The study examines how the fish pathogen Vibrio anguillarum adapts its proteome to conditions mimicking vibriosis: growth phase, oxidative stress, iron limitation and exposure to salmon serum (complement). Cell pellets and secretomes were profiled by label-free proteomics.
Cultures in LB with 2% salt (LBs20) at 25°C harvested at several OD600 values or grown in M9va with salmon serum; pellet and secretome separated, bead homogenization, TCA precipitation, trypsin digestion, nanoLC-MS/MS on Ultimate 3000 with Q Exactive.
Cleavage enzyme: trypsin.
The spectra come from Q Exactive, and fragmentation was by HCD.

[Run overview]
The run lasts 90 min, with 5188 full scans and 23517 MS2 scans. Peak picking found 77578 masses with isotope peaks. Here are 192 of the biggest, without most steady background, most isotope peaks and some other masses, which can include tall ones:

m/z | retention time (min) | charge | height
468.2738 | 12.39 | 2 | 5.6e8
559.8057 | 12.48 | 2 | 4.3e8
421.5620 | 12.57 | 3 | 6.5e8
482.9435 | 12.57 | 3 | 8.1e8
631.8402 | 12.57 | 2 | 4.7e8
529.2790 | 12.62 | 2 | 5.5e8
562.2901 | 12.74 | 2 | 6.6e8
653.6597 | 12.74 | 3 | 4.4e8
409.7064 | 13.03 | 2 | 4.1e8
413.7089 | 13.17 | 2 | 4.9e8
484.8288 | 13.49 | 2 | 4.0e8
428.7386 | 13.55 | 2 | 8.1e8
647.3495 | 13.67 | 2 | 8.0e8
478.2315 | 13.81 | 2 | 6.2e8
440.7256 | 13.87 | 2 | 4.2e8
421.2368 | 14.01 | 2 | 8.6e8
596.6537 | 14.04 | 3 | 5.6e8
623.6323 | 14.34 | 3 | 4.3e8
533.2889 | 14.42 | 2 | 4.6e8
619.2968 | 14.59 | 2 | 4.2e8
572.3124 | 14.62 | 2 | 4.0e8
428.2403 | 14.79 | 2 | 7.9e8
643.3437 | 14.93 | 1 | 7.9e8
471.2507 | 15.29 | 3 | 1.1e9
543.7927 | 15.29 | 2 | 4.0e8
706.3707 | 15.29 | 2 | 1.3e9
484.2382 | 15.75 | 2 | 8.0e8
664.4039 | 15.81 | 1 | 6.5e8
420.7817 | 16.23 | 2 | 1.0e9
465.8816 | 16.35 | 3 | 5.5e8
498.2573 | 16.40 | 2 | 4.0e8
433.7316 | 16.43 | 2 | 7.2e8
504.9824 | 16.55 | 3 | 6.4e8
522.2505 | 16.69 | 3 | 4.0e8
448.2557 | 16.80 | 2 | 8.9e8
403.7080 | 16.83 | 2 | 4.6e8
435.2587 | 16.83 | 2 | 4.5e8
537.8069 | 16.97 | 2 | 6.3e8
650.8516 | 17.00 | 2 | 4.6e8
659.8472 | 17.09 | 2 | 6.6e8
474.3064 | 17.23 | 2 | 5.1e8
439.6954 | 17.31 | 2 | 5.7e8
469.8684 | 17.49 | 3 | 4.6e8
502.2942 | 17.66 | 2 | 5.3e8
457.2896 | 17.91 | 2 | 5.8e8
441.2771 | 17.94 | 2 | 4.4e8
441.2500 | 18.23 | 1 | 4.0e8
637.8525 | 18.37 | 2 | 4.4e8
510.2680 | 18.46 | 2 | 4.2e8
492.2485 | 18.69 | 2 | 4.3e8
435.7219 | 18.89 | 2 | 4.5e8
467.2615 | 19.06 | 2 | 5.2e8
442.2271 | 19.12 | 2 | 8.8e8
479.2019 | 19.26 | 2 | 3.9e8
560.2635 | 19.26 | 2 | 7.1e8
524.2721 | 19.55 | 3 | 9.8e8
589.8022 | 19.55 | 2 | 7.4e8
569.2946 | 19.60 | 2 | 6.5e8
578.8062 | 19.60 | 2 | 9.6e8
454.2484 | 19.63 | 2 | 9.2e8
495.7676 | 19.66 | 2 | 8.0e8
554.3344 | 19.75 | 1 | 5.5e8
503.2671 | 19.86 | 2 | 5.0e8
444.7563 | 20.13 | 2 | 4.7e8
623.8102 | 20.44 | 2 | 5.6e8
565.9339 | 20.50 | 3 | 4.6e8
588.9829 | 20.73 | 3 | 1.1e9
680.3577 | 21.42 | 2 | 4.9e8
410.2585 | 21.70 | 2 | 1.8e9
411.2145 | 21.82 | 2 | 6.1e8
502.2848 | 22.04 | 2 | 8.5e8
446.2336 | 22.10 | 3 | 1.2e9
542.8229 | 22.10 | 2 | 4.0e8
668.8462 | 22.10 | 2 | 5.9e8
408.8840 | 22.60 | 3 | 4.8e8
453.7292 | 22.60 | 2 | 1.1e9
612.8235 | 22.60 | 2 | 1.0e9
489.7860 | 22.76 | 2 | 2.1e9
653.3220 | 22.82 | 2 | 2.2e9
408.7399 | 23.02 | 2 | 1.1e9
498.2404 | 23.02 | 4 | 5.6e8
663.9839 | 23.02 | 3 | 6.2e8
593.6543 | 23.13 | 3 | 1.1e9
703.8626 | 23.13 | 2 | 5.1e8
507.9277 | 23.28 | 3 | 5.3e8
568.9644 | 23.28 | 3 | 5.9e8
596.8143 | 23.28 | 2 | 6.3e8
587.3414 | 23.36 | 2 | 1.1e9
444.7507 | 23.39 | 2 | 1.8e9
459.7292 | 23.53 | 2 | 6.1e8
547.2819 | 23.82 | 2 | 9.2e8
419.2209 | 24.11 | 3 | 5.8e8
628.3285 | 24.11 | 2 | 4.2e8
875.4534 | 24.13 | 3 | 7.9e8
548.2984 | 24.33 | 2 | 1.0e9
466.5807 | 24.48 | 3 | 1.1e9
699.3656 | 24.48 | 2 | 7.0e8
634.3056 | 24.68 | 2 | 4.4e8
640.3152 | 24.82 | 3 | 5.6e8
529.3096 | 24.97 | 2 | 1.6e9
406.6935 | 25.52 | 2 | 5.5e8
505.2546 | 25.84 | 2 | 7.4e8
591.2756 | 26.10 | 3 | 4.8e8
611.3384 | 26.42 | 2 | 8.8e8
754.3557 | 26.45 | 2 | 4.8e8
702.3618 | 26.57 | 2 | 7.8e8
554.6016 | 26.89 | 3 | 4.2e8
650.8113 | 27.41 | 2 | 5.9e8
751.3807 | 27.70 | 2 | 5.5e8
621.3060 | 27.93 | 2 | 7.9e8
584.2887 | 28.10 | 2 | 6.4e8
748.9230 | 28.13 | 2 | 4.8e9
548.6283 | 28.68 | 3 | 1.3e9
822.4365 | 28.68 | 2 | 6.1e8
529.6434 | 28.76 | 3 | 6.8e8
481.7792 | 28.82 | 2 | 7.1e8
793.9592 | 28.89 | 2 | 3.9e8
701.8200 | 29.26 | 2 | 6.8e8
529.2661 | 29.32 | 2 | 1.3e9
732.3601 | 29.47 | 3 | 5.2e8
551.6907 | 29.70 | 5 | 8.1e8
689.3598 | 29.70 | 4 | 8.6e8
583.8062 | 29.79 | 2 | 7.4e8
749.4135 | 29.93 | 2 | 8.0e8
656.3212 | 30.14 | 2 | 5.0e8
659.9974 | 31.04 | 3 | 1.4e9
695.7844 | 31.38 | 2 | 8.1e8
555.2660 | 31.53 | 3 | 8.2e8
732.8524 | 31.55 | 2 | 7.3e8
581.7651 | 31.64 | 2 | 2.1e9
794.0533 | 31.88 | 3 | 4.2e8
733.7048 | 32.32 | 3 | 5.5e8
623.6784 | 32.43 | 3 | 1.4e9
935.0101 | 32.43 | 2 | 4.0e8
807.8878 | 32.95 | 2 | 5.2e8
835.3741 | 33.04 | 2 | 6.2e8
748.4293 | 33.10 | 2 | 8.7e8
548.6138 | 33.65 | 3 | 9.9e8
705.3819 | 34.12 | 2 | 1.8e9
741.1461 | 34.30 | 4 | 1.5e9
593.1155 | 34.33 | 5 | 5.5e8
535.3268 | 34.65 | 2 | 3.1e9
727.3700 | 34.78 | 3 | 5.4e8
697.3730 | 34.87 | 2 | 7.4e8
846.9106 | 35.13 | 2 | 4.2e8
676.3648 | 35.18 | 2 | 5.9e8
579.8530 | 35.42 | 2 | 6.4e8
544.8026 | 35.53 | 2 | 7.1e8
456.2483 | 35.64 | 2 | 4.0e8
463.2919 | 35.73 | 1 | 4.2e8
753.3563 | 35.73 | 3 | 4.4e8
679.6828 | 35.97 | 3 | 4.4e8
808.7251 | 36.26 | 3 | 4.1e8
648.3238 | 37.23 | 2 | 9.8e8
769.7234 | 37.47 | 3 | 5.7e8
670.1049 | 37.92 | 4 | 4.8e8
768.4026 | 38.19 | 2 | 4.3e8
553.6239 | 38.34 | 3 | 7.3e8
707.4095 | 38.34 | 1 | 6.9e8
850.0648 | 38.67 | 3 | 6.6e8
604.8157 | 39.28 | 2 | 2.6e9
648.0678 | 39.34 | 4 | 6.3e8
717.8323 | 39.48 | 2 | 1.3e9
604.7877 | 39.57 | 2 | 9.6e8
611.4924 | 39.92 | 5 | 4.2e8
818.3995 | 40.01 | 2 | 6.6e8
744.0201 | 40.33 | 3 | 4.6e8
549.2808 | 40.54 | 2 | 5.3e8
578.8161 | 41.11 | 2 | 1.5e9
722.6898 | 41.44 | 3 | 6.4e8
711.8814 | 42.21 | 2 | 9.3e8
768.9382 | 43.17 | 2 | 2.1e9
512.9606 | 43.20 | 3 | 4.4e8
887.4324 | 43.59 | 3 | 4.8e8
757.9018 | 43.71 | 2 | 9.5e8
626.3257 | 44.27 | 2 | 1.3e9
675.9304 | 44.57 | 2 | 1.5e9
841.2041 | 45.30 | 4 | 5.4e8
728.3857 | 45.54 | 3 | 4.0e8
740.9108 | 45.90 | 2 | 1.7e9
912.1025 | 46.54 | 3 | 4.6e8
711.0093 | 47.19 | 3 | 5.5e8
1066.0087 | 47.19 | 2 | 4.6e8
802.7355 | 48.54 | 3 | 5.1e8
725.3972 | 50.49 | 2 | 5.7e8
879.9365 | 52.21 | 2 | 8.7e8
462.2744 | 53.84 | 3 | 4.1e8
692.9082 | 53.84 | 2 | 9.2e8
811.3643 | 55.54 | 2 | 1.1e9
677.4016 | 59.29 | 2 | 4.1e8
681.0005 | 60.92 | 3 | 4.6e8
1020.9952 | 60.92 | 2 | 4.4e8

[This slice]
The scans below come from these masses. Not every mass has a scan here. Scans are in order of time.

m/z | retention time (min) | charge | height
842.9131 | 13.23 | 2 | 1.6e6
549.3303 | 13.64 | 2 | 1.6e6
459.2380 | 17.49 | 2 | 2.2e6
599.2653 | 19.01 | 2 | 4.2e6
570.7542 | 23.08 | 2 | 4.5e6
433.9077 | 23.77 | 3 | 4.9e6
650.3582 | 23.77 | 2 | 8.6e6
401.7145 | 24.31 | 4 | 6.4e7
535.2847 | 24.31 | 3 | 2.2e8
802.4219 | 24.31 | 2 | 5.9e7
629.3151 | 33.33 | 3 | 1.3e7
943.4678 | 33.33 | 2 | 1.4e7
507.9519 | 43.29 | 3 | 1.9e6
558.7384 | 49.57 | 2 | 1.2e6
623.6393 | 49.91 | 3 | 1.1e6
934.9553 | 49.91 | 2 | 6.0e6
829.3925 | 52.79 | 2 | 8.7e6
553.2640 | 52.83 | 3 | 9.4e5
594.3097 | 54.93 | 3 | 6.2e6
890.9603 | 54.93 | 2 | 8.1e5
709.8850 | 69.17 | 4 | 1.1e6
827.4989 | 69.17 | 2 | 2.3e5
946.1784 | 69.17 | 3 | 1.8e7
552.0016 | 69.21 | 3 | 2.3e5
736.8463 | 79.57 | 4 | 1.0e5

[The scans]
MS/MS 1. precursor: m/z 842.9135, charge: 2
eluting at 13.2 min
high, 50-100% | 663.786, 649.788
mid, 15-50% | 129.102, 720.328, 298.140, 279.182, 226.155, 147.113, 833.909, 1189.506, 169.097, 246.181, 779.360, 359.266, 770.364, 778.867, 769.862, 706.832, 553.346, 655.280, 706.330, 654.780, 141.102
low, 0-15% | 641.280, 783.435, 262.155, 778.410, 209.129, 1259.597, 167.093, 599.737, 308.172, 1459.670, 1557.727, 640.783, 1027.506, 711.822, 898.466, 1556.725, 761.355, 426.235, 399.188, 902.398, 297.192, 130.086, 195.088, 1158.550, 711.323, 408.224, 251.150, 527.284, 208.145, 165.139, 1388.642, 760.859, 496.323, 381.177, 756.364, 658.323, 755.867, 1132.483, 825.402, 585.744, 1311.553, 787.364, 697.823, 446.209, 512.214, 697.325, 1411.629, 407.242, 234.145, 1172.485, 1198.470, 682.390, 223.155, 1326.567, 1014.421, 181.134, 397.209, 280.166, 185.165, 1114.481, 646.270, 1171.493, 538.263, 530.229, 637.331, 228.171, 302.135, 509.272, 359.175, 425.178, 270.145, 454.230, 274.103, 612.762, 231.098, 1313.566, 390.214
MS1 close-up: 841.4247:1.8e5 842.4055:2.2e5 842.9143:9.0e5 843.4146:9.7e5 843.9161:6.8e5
Top candidate: KPAETMEDTEGHLVK
Confidence: very strong, 99%
Annotation:
b12^2 663.786
y1-18 129.102
b13^2 720.328
PAE internal 298.140
b3-18 279.182
b2 226.155
y1 147.113
p-18^2 833.909
b11 1189.506
PA internal 169.097
y2 246.181
y3 359.266
b14^2 isotope 770.364
y14^2 778.867
b14^2 769.862
y5 553.346
b12-18^2 isotope 655.280
b12-18^2 654.780
PA-28 internal 141.102
y7 783.435
b2-17 209.129
y11 1259.597
GH-28 internal 167.093
GHL internal 308.172
y13 1459.670
y14 isotope 1557.727
y9 1027.506
b13-18^2 isotope 711.822
y8 898.466
y14 1556.725
b14-17^2 761.355
b4 426.235
PAET internal 399.188
b8 902.398
b3 297.192
y1-17 130.086
GH internal 195.088
y10 1158.550
b13-18^2 711.323
b4-18 408.224
HL internal 251.150
b5 527.284
b2-18 208.145
y12 1388.642
b14-18^2 760.859
y4 496.323
b6 658.323
b10 1132.483
b7 787.364
GHLV internal 407.242
b11-17 1172.485
y6 682.390
HL-28 internal 223.155
b12 1326.567
b3-17 280.166
b10-18 1114.481
b11-18 1171.493
PAETM internal 530.229
y2-18 228.171
AET internal 302.135
b5-18 509.272
TEGH internal 425.178
ET internal 231.098

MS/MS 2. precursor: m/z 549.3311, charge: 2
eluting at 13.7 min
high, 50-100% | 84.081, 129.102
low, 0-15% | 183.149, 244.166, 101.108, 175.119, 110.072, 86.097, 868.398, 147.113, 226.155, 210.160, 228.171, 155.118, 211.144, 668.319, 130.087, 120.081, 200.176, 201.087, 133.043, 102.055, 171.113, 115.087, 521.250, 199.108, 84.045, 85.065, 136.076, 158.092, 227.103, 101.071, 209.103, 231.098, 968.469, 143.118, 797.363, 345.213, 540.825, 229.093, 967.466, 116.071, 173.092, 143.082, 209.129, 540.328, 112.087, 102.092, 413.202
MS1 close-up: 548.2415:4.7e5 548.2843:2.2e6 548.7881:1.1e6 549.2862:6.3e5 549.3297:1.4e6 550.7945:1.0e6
Top candidate: KPESVIVTPK
Confidence: strong, 90%
Annotation:
immonium K-17 84.081
y1-18 129.102
y2 244.166
a1 101.108
immonium L/I 86.097
y1 147.113
b2 226.155
y1-17 130.087
immonium E 102.055
immonium E-18 84.045
y3 345.213
p-17^2 540.825
b2-17 209.129
p-18^2 540.328

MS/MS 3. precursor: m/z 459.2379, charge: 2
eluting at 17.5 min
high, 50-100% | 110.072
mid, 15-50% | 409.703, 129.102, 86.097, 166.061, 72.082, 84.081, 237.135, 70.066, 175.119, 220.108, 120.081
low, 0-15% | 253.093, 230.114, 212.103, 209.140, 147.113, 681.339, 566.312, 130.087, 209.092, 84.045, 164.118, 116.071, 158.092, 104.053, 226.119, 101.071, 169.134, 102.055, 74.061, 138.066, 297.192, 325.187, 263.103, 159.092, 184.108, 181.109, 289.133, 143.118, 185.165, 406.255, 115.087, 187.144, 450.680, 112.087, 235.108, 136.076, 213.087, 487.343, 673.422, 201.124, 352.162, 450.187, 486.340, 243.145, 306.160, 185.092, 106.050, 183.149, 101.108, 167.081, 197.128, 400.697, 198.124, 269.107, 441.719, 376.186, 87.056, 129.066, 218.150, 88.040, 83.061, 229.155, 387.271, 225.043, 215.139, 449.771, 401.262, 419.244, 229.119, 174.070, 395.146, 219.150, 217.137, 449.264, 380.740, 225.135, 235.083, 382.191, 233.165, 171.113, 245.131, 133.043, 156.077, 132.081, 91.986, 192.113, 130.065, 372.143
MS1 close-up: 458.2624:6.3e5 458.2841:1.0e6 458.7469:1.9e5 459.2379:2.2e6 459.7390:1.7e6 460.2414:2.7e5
Top candidate: VHDFLMR
Confidence: very strong, 99%
Annotation:
immonium H 110.072
y6^2 409.703
immonium L/I 86.097
immonium V 72.082
b2 237.135
y1 175.119
immonium F 120.081
HD internal 253.093
a2 209.140
y5 681.339
y4 566.312
y1-17 158.092
immonium M 104.053
DF internal 263.103
y2-17 289.133
immonium R-17 112.087
DF-28 internal 235.108
b3 352.162
y2 306.160
y6-18^2 400.697
DFL internal 376.186
immonium D 88.040
y3 419.244
LM-28 internal 217.137
LM internal 245.131

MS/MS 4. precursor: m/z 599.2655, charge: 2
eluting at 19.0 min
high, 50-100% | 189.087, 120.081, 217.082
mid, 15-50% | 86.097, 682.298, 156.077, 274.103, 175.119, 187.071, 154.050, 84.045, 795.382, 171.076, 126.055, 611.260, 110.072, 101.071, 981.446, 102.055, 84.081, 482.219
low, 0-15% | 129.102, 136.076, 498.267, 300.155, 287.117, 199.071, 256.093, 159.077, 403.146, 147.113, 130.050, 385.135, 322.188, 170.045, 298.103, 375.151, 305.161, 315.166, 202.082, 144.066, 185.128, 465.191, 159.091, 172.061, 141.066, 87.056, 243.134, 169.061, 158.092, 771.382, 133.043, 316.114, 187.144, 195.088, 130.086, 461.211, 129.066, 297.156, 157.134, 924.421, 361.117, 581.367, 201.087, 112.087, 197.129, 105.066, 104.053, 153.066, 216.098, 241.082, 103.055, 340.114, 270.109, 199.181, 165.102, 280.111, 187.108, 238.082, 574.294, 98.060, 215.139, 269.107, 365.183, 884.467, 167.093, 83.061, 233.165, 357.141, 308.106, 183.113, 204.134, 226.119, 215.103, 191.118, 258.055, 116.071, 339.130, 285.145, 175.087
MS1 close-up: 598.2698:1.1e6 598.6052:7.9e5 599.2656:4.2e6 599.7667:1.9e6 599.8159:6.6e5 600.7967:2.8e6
Top candidate: SEGELAEC(cam)FR
Confidence: very strong, 99%
Annotation:
a2 189.087
immonium F 120.081
b2 217.082
immonium L/I 86.097
y5 682.298
b3 274.103
y1 175.119
EG internal 187.071
immonium E-18 84.045
y6 795.382
y4 611.260
y8 981.446
immonium E 102.055
y3 482.219
GEL internal 300.155
b2-18 199.071
b3-18 256.093
EG-28 internal 159.077
b4 403.146
b4-18 385.135
y2 322.188
EGE-18 internal 298.103
a4 375.151
y2-17 305.161
LA internal 185.128
y3-17 465.191
EL internal 243.134
EG-18 internal 169.061
y1-17 158.092
immonium C(cam) 133.043
EGE internal 316.114
LA-28 internal 157.134
y7 924.421
AEC(cam) internal 361.117
AE internal 201.087
immonium R-17 112.087
C(cam)F-28 internal 280.111
EL-28 internal 215.139
C(cam)F internal 308.106

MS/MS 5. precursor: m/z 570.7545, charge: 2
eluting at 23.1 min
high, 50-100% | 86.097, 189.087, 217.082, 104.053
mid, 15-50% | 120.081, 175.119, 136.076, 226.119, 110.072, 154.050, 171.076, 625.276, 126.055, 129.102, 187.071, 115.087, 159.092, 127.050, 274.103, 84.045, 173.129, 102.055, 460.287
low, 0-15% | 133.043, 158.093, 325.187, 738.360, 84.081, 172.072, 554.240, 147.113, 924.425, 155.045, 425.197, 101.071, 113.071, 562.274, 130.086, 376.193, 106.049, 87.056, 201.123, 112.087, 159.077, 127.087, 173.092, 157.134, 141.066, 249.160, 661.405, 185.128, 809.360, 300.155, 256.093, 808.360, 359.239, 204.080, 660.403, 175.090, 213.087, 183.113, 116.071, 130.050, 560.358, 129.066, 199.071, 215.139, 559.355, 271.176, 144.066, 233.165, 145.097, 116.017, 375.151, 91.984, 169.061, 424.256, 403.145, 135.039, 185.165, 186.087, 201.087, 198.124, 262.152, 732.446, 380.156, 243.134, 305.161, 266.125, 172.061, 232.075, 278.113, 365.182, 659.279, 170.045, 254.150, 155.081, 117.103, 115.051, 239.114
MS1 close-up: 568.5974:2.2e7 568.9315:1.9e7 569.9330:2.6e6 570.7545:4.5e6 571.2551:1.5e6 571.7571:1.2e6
Compared with scan 4, the neutral mass is about 57.02 Da lighter. Recurring here: scan 4's b2, b3, b4 and y1. Moved by the same mass: scan 4's y3 to 425.197, y4 to 554.240, y5 to 625.276, y6 to 738.360, y8 to 924.425.
Top candidate: SEGELAECFR
Confidence: very strong, 99%
Annotation:
immonium L/I 86.097
a2 189.087
b2 217.082
immonium F 120.081
y1 175.119
y5 625.276
b3 274.103
immonium E-18 84.045
immonium E 102.055
y1-17 158.093
y6 738.360
y4 554.240
y8 924.425
y3 425.197
immonium R-17 112.087
GEL internal 300.155
b3-18 256.093
b2-18 199.071
a4 375.151
b4 403.145
y2-17 305.161

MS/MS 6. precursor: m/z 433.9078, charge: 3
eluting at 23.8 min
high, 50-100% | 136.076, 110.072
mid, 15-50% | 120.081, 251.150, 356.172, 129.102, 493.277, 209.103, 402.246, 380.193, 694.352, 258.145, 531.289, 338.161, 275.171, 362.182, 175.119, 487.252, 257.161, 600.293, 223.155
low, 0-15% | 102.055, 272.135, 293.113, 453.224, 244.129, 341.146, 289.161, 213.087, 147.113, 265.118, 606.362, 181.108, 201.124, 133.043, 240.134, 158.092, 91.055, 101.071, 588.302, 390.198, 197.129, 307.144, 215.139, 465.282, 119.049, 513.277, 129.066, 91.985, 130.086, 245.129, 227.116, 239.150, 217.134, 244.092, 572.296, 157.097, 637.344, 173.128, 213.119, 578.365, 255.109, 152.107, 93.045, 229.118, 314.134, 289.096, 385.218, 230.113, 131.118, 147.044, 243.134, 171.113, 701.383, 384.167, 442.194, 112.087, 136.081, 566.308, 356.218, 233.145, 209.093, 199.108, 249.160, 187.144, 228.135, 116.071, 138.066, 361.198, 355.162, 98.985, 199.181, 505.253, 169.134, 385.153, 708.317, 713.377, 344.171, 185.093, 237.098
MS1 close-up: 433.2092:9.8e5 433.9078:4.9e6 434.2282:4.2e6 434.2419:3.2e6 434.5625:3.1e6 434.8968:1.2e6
Top candidate: HLEIIYEINR
Confidence: very strong, 99%
Annotation:
immonium Y 136.076
immonium H 110.072
b2 251.150
b4 493.277
y3 402.246
b3 380.193
y5 694.352
y4 531.289
b3-18 362.182
y1 175.119
a2 223.155
immonium E 102.055
y2-17 272.135
YE internal 293.113
y2 289.161
YE-28 internal 265.118
b5 606.362
y1-17 158.092
LE-28 internal 215.139
a4 465.282
y4-18 513.277
a5 578.365
b6^2 385.218
LE internal 243.134
immonium R-17 112.087
LEI internal 356.218
IN internal 228.135

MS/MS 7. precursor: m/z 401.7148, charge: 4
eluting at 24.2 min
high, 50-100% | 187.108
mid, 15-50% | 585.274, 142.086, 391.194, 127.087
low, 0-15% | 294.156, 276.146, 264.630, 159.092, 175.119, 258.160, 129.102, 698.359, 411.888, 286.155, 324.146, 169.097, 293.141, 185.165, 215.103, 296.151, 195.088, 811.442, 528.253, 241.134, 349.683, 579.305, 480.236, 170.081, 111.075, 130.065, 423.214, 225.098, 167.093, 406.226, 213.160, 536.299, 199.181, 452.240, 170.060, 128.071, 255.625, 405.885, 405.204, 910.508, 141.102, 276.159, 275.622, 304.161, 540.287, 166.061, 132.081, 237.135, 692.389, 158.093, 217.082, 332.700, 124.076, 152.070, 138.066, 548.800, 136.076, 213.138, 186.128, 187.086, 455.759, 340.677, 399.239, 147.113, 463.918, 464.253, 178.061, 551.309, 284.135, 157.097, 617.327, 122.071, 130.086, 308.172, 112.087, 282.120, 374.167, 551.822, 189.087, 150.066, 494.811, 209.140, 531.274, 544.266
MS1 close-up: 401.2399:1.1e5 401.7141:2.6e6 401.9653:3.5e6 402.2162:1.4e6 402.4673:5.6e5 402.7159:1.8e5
Top candidate: DVGVHWVILGHSER
Confidence: very strong, 99%
Annotation:
a2 187.108
y5 585.274
y3 391.194
GVH internal 294.156
y4^2 264.630
immonium W 159.092
y1 175.119
WV-28 internal 258.160
VG-28 internal 129.102
y6 698.359
y10^3 411.888
WV internal 286.155
HW internal 324.146
y5^2 293.141
VI-28 internal 185.165
b2 215.103
HW-28 internal 296.151
GH internal 195.088
y7 811.442
y4 528.253
y6^2 349.683
GVHW internal 480.236
VHW internal 423.214
HS internal 225.098
GH-28 internal 167.093
y7^2 406.226
VI internal 213.160
HWVI internal 536.299
y4-18^2 255.625
y8 910.508
y2 304.161
y9-17^2 540.287
VH internal 237.135
y1-17 158.093
SE internal 217.082
y9^2 548.800
y8^2 455.759
y6-18^2 340.677
WVI internal 399.239
y12^3 463.918
y12^3 isotope 464.253
y5-18^2 284.135
VG internal 157.097
y10^2 617.327
LGH internal 308.172
immonium R-17 112.087
GHS internal 282.120
y3-17 374.167
SE-28 internal 189.087
VH-28 internal 209.140

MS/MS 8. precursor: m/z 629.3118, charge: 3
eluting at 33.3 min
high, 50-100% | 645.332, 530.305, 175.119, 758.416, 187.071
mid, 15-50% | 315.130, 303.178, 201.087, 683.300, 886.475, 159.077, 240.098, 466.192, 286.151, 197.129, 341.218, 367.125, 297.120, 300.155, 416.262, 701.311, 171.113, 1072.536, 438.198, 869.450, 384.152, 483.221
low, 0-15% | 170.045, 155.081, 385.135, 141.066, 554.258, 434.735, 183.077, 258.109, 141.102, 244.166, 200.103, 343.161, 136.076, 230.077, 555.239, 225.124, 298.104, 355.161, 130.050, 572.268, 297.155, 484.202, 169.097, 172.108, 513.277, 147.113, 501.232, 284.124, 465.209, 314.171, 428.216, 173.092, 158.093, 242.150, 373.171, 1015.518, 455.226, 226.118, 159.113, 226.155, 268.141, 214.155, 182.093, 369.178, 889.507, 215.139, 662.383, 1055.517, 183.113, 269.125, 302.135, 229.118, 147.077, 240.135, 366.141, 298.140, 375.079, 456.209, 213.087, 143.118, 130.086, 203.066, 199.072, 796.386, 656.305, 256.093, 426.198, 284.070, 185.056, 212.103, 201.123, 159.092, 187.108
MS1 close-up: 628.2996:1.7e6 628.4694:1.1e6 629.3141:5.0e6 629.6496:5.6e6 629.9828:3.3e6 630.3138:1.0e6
Top candidate: QADSVAELGEQIDNLQR
Confidence: very strong, 99%
Annotation:
y5 645.332
y4 530.305
y1 175.119
y6 758.416
AD internal 187.071
b3 315.130
y2 303.178
AE internal 201.087
b7-18 683.300
y7 886.475
AD-28 internal 159.077
EQ-18 internal 240.098
y2-17 286.151
b3-18 297.120
VAE internal 300.155
y3 416.262
b7 701.311
VA internal 171.113
y9 1072.536
y7-17 869.450
b4-18 384.152
b5-18 483.221
b4-17 385.135
b6-18 554.258
y7-18^2 434.735
b2-17 183.077
EQ internal 258.109
b2 200.103
IDN internal 343.161
DN internal 230.077
b6-17 555.239
b3-17 298.104
b6 572.268
b5-17 484.202
SV-18 internal 169.097
a2 172.108
y4-17 513.277
b5 501.232
DSV-18 internal 284.124
AEL internal 314.171
LGEQ internal 428.216
AE-28 internal 173.092
y1-17 158.093
QI internal 242.150
ADSV internal 373.171
y8 1015.518
SV-28 internal 159.113
QI-28 internal 214.155
b2-18 182.093
y9-17 1055.517
DSV internal 302.135
ID internal 229.118
VA-28 internal 143.118
DS internal 203.066
b8-18 796.386
DS-18 internal 185.056
ID-28 internal 201.123
SV internal 187.108

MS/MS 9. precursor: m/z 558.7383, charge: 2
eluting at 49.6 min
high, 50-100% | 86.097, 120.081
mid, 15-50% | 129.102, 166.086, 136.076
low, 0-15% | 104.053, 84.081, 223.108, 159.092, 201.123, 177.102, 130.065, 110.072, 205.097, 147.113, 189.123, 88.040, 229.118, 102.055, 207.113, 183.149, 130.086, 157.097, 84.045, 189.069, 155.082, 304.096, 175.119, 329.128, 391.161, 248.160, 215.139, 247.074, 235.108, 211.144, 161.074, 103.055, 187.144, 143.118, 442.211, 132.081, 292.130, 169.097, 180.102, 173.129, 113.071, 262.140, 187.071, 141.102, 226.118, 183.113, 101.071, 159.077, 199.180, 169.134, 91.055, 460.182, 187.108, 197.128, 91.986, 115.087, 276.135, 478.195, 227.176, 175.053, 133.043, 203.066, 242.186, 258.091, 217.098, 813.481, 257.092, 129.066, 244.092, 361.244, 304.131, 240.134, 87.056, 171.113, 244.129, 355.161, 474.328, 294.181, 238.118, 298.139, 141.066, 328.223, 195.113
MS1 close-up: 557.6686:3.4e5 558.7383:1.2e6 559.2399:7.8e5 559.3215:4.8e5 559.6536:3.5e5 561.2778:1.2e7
Top candidate: FGADSFGMDLG
Confidence: weak, 60%
Close rivals: anything else (weak, 40%)
Annotation:
immonium L/I 86.097
immonium F 120.081
immonium M 104.053
DL-28 internal 201.123
a2 177.102
b2 205.097
y2 189.123
immonium D 88.040
DL internal 229.118
SF-28 internal 207.113
GM internal 189.069
GMD internal 304.096
b4 391.161
MD internal 247.074
SF internal 235.108
GM-28 internal 161.074
SFG internal 292.130
AD internal 187.071
GA-28 internal 101.071
AD-28 internal 159.077
b5-18 460.182
b3 276.135
b5 478.195
DS internal 203.066
SF-18 internal 217.098
GA internal 129.066
GAD internal 244.092
y2-18 171.113

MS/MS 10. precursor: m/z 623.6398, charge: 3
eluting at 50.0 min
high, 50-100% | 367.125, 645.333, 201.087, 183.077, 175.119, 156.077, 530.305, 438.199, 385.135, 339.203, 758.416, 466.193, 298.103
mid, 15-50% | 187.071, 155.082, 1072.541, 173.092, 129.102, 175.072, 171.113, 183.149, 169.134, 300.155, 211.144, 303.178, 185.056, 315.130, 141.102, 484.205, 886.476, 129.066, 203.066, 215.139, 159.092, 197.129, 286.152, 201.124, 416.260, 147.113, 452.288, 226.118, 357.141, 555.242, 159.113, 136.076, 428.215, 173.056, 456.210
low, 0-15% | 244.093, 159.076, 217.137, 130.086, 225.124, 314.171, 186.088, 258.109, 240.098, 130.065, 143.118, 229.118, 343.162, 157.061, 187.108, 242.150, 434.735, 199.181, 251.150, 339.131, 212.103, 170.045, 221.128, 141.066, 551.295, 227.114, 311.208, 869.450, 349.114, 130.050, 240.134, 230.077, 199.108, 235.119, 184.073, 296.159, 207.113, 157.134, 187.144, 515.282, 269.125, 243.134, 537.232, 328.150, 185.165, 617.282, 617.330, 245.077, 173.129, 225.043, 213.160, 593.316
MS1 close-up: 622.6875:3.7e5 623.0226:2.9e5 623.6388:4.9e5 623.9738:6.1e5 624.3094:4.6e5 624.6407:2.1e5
Against scan 8, this peptide measures about 17.02 Da lighter. Shared peaks include that scan's y1, y2, y3, y4, y5, y6, y7 and y9. Moved by the same mass: that scan's b5 to 484.205, b6 to 555.242.
Top candidate: (pyro)-QADSVAELGEQIDNLQR
Confidence: very strong, 99%
Annotation:
b4-18 367.125
y5 645.333
b2 183.077
y1 175.119
y4 530.305
b4 385.135
y6 758.416
b5-18 466.193
b3 298.103
a2 155.082
y9 1072.541
VAE internal 300.155
y2 303.178
GEQ internal 315.130
b5 484.205
y7 886.476
y2-17 286.152
y3 416.260
a4 357.141
b6 555.242
LGEQ internal 428.215
a5 456.210
AEL internal 314.171
IDN internal 343.162
y7-18^2 434.735
y7-17 869.450
AEL-18 internal 296.159
b6-18 537.232
y10^2 593.316

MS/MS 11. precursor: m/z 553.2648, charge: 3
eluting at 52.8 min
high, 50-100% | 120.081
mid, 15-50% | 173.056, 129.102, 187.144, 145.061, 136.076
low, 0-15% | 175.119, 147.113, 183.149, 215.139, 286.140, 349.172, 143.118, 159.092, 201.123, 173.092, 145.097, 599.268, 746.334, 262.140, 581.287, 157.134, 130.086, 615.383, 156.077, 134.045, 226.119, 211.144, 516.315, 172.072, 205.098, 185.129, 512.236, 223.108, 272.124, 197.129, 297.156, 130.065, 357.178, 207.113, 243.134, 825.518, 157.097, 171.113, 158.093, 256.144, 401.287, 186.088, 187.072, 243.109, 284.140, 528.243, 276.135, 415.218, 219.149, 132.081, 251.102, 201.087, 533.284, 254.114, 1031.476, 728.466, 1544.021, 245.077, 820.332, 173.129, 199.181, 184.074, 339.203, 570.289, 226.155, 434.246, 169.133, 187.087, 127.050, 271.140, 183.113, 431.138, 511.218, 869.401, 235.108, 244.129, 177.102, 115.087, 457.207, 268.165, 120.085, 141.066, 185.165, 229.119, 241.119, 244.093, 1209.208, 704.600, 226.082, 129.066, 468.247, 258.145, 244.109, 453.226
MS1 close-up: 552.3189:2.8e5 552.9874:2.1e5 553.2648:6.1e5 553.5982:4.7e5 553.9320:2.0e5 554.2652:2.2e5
Top candidate: (carb)-ELANGVDAVFSYSDK
Confidence: strong, 90%
Annotation:
immonium F 120.081
b1 173.056
y1-18 129.102
a1 145.061
immonium Y 136.076
y1 147.113
b2 286.140
y3 349.172
AV-28 internal 143.118
y5 599.268
y6 746.334
y2 262.140
LA-28 internal 157.134
y1-17 130.086
NG internal 172.072
LA internal 185.129
y4 512.236
SY-28 internal 223.108
GVD internal 272.124
b3 357.178
FS-28 internal 207.113
GV internal 157.097
AV internal 171.113
AN-28 internal 158.093
AN internal 186.088
DA internal 187.072
ANG internal 243.109
b5 528.243
SY internal 251.102
y9 1031.476
NGV internal 271.140
b5-17 511.218
FS internal 235.108
y2-18 244.129
a2 258.145

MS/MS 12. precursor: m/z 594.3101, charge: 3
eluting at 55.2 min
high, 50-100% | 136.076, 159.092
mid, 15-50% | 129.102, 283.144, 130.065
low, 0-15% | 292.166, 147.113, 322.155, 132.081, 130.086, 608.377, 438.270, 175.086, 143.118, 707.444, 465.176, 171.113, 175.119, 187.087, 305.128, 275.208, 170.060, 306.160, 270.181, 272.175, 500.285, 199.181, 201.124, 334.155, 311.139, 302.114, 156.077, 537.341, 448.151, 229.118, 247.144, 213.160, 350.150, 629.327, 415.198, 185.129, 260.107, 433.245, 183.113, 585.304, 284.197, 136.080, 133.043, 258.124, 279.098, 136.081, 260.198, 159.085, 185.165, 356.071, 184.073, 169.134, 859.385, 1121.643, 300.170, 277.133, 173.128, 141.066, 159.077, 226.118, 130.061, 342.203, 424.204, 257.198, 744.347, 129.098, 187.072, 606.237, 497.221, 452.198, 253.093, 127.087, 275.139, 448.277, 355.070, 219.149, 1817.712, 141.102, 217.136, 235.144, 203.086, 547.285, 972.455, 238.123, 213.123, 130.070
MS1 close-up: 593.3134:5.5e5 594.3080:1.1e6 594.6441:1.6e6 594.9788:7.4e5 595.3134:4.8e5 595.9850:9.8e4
Top candidate: YFWYDWIVAVYKK
Confidence: very strong, 99%
Annotation:
immonium Y 136.076
immonium W 159.092
y1-18 129.102
a2 283.144
YK internal 292.166
y1 147.113
WY-28 internal 322.155
y1-17 130.086
y5 608.377
y3 438.270
VA-28 internal 143.118
y6 707.444
WYD internal 465.176
VA internal 171.113
y2 275.208
FW-28 internal 306.160
VAV internal 270.181
WI-28 internal 272.175
FW internal 334.155
b2 311.139
DW internal 302.114
y4 537.341
IV internal 213.160
WY internal 350.150
DWI internal 415.198
VAVY internal 433.245
IVA internal 284.197
YD internal 279.098
IV-28 internal 185.165
y9 1121.643
WI internal 300.170
y2-18 257.198
b3 497.221

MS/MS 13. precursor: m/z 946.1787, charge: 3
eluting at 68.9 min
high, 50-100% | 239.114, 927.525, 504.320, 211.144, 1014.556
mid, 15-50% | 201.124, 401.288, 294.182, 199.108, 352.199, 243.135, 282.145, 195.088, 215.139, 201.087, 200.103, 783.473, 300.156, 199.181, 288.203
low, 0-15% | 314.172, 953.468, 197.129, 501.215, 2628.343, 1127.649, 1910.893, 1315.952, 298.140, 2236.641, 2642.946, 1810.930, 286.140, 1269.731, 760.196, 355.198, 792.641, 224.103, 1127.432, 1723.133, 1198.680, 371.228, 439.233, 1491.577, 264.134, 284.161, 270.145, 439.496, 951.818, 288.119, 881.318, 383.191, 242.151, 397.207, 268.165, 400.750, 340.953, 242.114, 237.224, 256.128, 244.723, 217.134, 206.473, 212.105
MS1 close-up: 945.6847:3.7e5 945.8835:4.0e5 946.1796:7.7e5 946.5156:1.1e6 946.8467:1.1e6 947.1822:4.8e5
Top candidate: THISVTGEQLASTIEAAISGSPLGDLLR
Confidence: strong, 90%
Annotation:
b2 239.114
y9 927.525
y10 1014.556
y3 401.288
b3 352.199
y7 783.473
y2 288.203
IEA internal 314.172
b9 953.468
y11 1127.649
LGD internal 286.140
GSPL internal 355.198
GSP-18 internal 224.103
y12 1198.680
b4 439.233
TGE internal 288.119
PLGD internal 383.191
PLG internal 268.165
GSP internal 242.114

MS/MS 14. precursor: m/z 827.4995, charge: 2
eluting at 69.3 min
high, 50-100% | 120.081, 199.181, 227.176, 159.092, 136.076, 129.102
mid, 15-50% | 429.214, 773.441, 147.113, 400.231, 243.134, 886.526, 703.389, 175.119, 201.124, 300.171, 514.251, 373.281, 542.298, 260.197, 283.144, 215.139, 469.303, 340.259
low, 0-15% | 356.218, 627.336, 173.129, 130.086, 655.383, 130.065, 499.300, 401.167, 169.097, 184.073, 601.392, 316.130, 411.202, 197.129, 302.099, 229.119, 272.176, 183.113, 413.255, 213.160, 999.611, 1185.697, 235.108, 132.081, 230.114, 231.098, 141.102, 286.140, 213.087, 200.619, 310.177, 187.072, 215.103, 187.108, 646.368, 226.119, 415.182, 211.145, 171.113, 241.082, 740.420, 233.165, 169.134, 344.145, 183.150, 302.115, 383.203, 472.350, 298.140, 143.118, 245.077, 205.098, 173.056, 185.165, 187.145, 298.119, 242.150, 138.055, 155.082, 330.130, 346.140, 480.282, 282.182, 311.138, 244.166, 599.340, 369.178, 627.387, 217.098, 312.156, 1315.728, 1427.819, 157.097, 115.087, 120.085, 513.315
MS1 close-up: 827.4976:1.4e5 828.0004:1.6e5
Top candidate: LIIEWLLGDEVLLK
Confidence: very strong, 99%
Annotation:
a2 199.181
b2 227.176
immonium W 159.092
y1-18 129.102
IEW internal 429.214
y7 773.441
y1 147.113
y8 886.526
y3 373.281
IIEW internal 542.298
y2 260.197
b4 469.303
b3 340.259
IIE internal 356.218
y1-17 130.086
b5 655.383
GDEV internal 401.167
y5 601.392
IEW-18 internal 411.202
GDE internal 302.099
WLL internal 413.255
y9 999.611
y10 1185.697
LGD internal 286.140
LGDE internal 415.182
DEV internal 344.145
y4 472.350
a5 627.387
y12 1427.819

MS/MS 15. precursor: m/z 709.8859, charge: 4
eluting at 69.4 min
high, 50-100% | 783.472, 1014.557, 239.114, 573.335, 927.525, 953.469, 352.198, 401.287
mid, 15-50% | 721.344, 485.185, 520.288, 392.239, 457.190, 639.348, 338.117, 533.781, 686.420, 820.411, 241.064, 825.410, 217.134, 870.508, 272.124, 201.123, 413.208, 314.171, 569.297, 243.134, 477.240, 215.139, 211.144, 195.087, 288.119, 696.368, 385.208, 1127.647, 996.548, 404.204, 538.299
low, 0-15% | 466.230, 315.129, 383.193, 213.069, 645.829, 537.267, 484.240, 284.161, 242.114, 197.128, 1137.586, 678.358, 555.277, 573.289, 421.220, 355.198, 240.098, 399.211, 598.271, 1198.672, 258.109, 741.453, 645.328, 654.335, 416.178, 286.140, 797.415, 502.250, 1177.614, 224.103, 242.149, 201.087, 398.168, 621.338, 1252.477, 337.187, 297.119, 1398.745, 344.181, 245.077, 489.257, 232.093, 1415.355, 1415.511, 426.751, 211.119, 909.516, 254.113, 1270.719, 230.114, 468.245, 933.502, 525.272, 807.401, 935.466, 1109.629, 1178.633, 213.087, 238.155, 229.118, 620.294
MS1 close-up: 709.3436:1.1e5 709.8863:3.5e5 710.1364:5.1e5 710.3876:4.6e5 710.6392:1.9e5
The same neutral mass as scan 13, at another charge and at about the same time. Shared peaks include that scan's b3, b9, y3, y7, y9, y10, y11 and y12.
Top candidate: THISVTGEQLASTIEAAISGSPLGDLLR
Confidence: very strong, 99%
Annotation:
y7 783.472
y10 1014.557
b2 239.114
y5 573.335
y9 927.525
b9 953.469
b3 352.198
y3 401.287
b5-18 520.288
y7^2 392.239
b6 639.348
b10^2 533.781
y6 686.420
b8 825.410
y8 870.508
EAA internal 272.124
IS internal 201.123
b8^2 413.208
IEA internal 314.171
b11^2 569.297
IE internal 243.134
b9^2 477.240
TI internal 215.139
PL internal 211.144
TGE internal 288.119
b7 696.368
IEAA internal 385.208
y11 1127.647
y10-18 996.548
b8-18^2 404.204
b5 538.299
GEQ internal 315.129
PLGD internal 383.193
GSP internal 242.114
TI-18 internal 197.128
b11 1137.586
b7-18 678.358
b4-18 421.220
GSPL internal 355.198
EQ-18 internal 240.098
y12 1198.672
EQ internal 258.109
b13-18^2 654.335
TGEQ internal 416.178
LGD internal 286.140
a8 797.415
GSP-18 internal 224.103
QL internal 242.149
EA internal 201.087
b6-18 621.338
GEQ-18 internal 297.119
y14 1398.745
TIE internal 344.181
SGS internal 232.093
y8-18^2 426.751
a2 211.119
y9-18 909.516
EAA-18 internal 254.113
EQ-28 internal 230.114
b10-17^2 525.272
b8-18 807.401
b9-18 935.466
y11-18 1109.629
DL internal 229.118

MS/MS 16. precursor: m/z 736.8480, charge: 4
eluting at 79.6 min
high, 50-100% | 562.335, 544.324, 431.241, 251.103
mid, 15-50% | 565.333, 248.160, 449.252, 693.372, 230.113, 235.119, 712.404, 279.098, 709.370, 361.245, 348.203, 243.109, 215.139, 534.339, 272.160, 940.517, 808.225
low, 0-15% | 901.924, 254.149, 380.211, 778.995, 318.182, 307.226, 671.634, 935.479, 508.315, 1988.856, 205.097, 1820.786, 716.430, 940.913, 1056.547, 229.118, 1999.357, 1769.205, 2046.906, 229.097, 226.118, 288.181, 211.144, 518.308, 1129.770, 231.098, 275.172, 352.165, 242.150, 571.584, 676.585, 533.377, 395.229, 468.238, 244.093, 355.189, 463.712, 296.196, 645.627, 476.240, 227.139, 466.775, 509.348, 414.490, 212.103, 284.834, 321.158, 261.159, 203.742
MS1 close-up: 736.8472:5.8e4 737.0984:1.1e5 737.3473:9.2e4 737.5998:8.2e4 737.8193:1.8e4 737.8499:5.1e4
Top candidate: unidentified

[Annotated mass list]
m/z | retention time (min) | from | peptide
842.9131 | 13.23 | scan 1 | KPAETMEDTEGHLVK
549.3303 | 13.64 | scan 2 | KPESVIVTPK
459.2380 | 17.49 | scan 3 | VHDFLMR
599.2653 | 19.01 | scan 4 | SEGELAEC(cam)FR
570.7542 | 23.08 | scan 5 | SEGELAECFR
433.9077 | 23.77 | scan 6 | HLEIIYEINR
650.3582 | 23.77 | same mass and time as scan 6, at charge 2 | HLEIIYEINR
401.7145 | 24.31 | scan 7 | DVGVHWVILGHSER
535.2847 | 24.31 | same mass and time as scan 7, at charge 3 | DVGVHWVILGHSER
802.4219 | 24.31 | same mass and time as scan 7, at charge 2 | DVGVHWVILGHSER
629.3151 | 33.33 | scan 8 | QADSVAELGEQIDNLQR
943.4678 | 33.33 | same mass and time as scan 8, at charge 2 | QADSVAELGEQIDNLQR
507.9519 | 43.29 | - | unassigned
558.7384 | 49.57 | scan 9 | FGADSFGMDLG (uncertain)
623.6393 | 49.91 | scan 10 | (pyro)-QADSVAELGEQIDNLQR
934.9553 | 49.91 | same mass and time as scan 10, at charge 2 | (pyro)-QADSVAELGEQIDNLQR
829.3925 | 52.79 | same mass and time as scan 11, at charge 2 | (carb)-ELANGVDAVFSYSDK
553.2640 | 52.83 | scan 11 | (carb)-ELANGVDAVFSYSDK
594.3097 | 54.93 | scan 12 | YFWYDWIVAVYKK
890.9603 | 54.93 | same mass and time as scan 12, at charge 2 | YFWYDWIVAVYKK
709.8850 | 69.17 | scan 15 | THISVTGEQLASTIEAAISGSPLGDLLR
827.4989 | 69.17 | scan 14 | LIIEWLLGDEVLLK
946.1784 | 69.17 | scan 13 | THISVTGEQLASTIEAAISGSPLGDLLR
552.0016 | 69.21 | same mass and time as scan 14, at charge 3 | LIIEWLLGDEVLLK
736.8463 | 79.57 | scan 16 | unassigned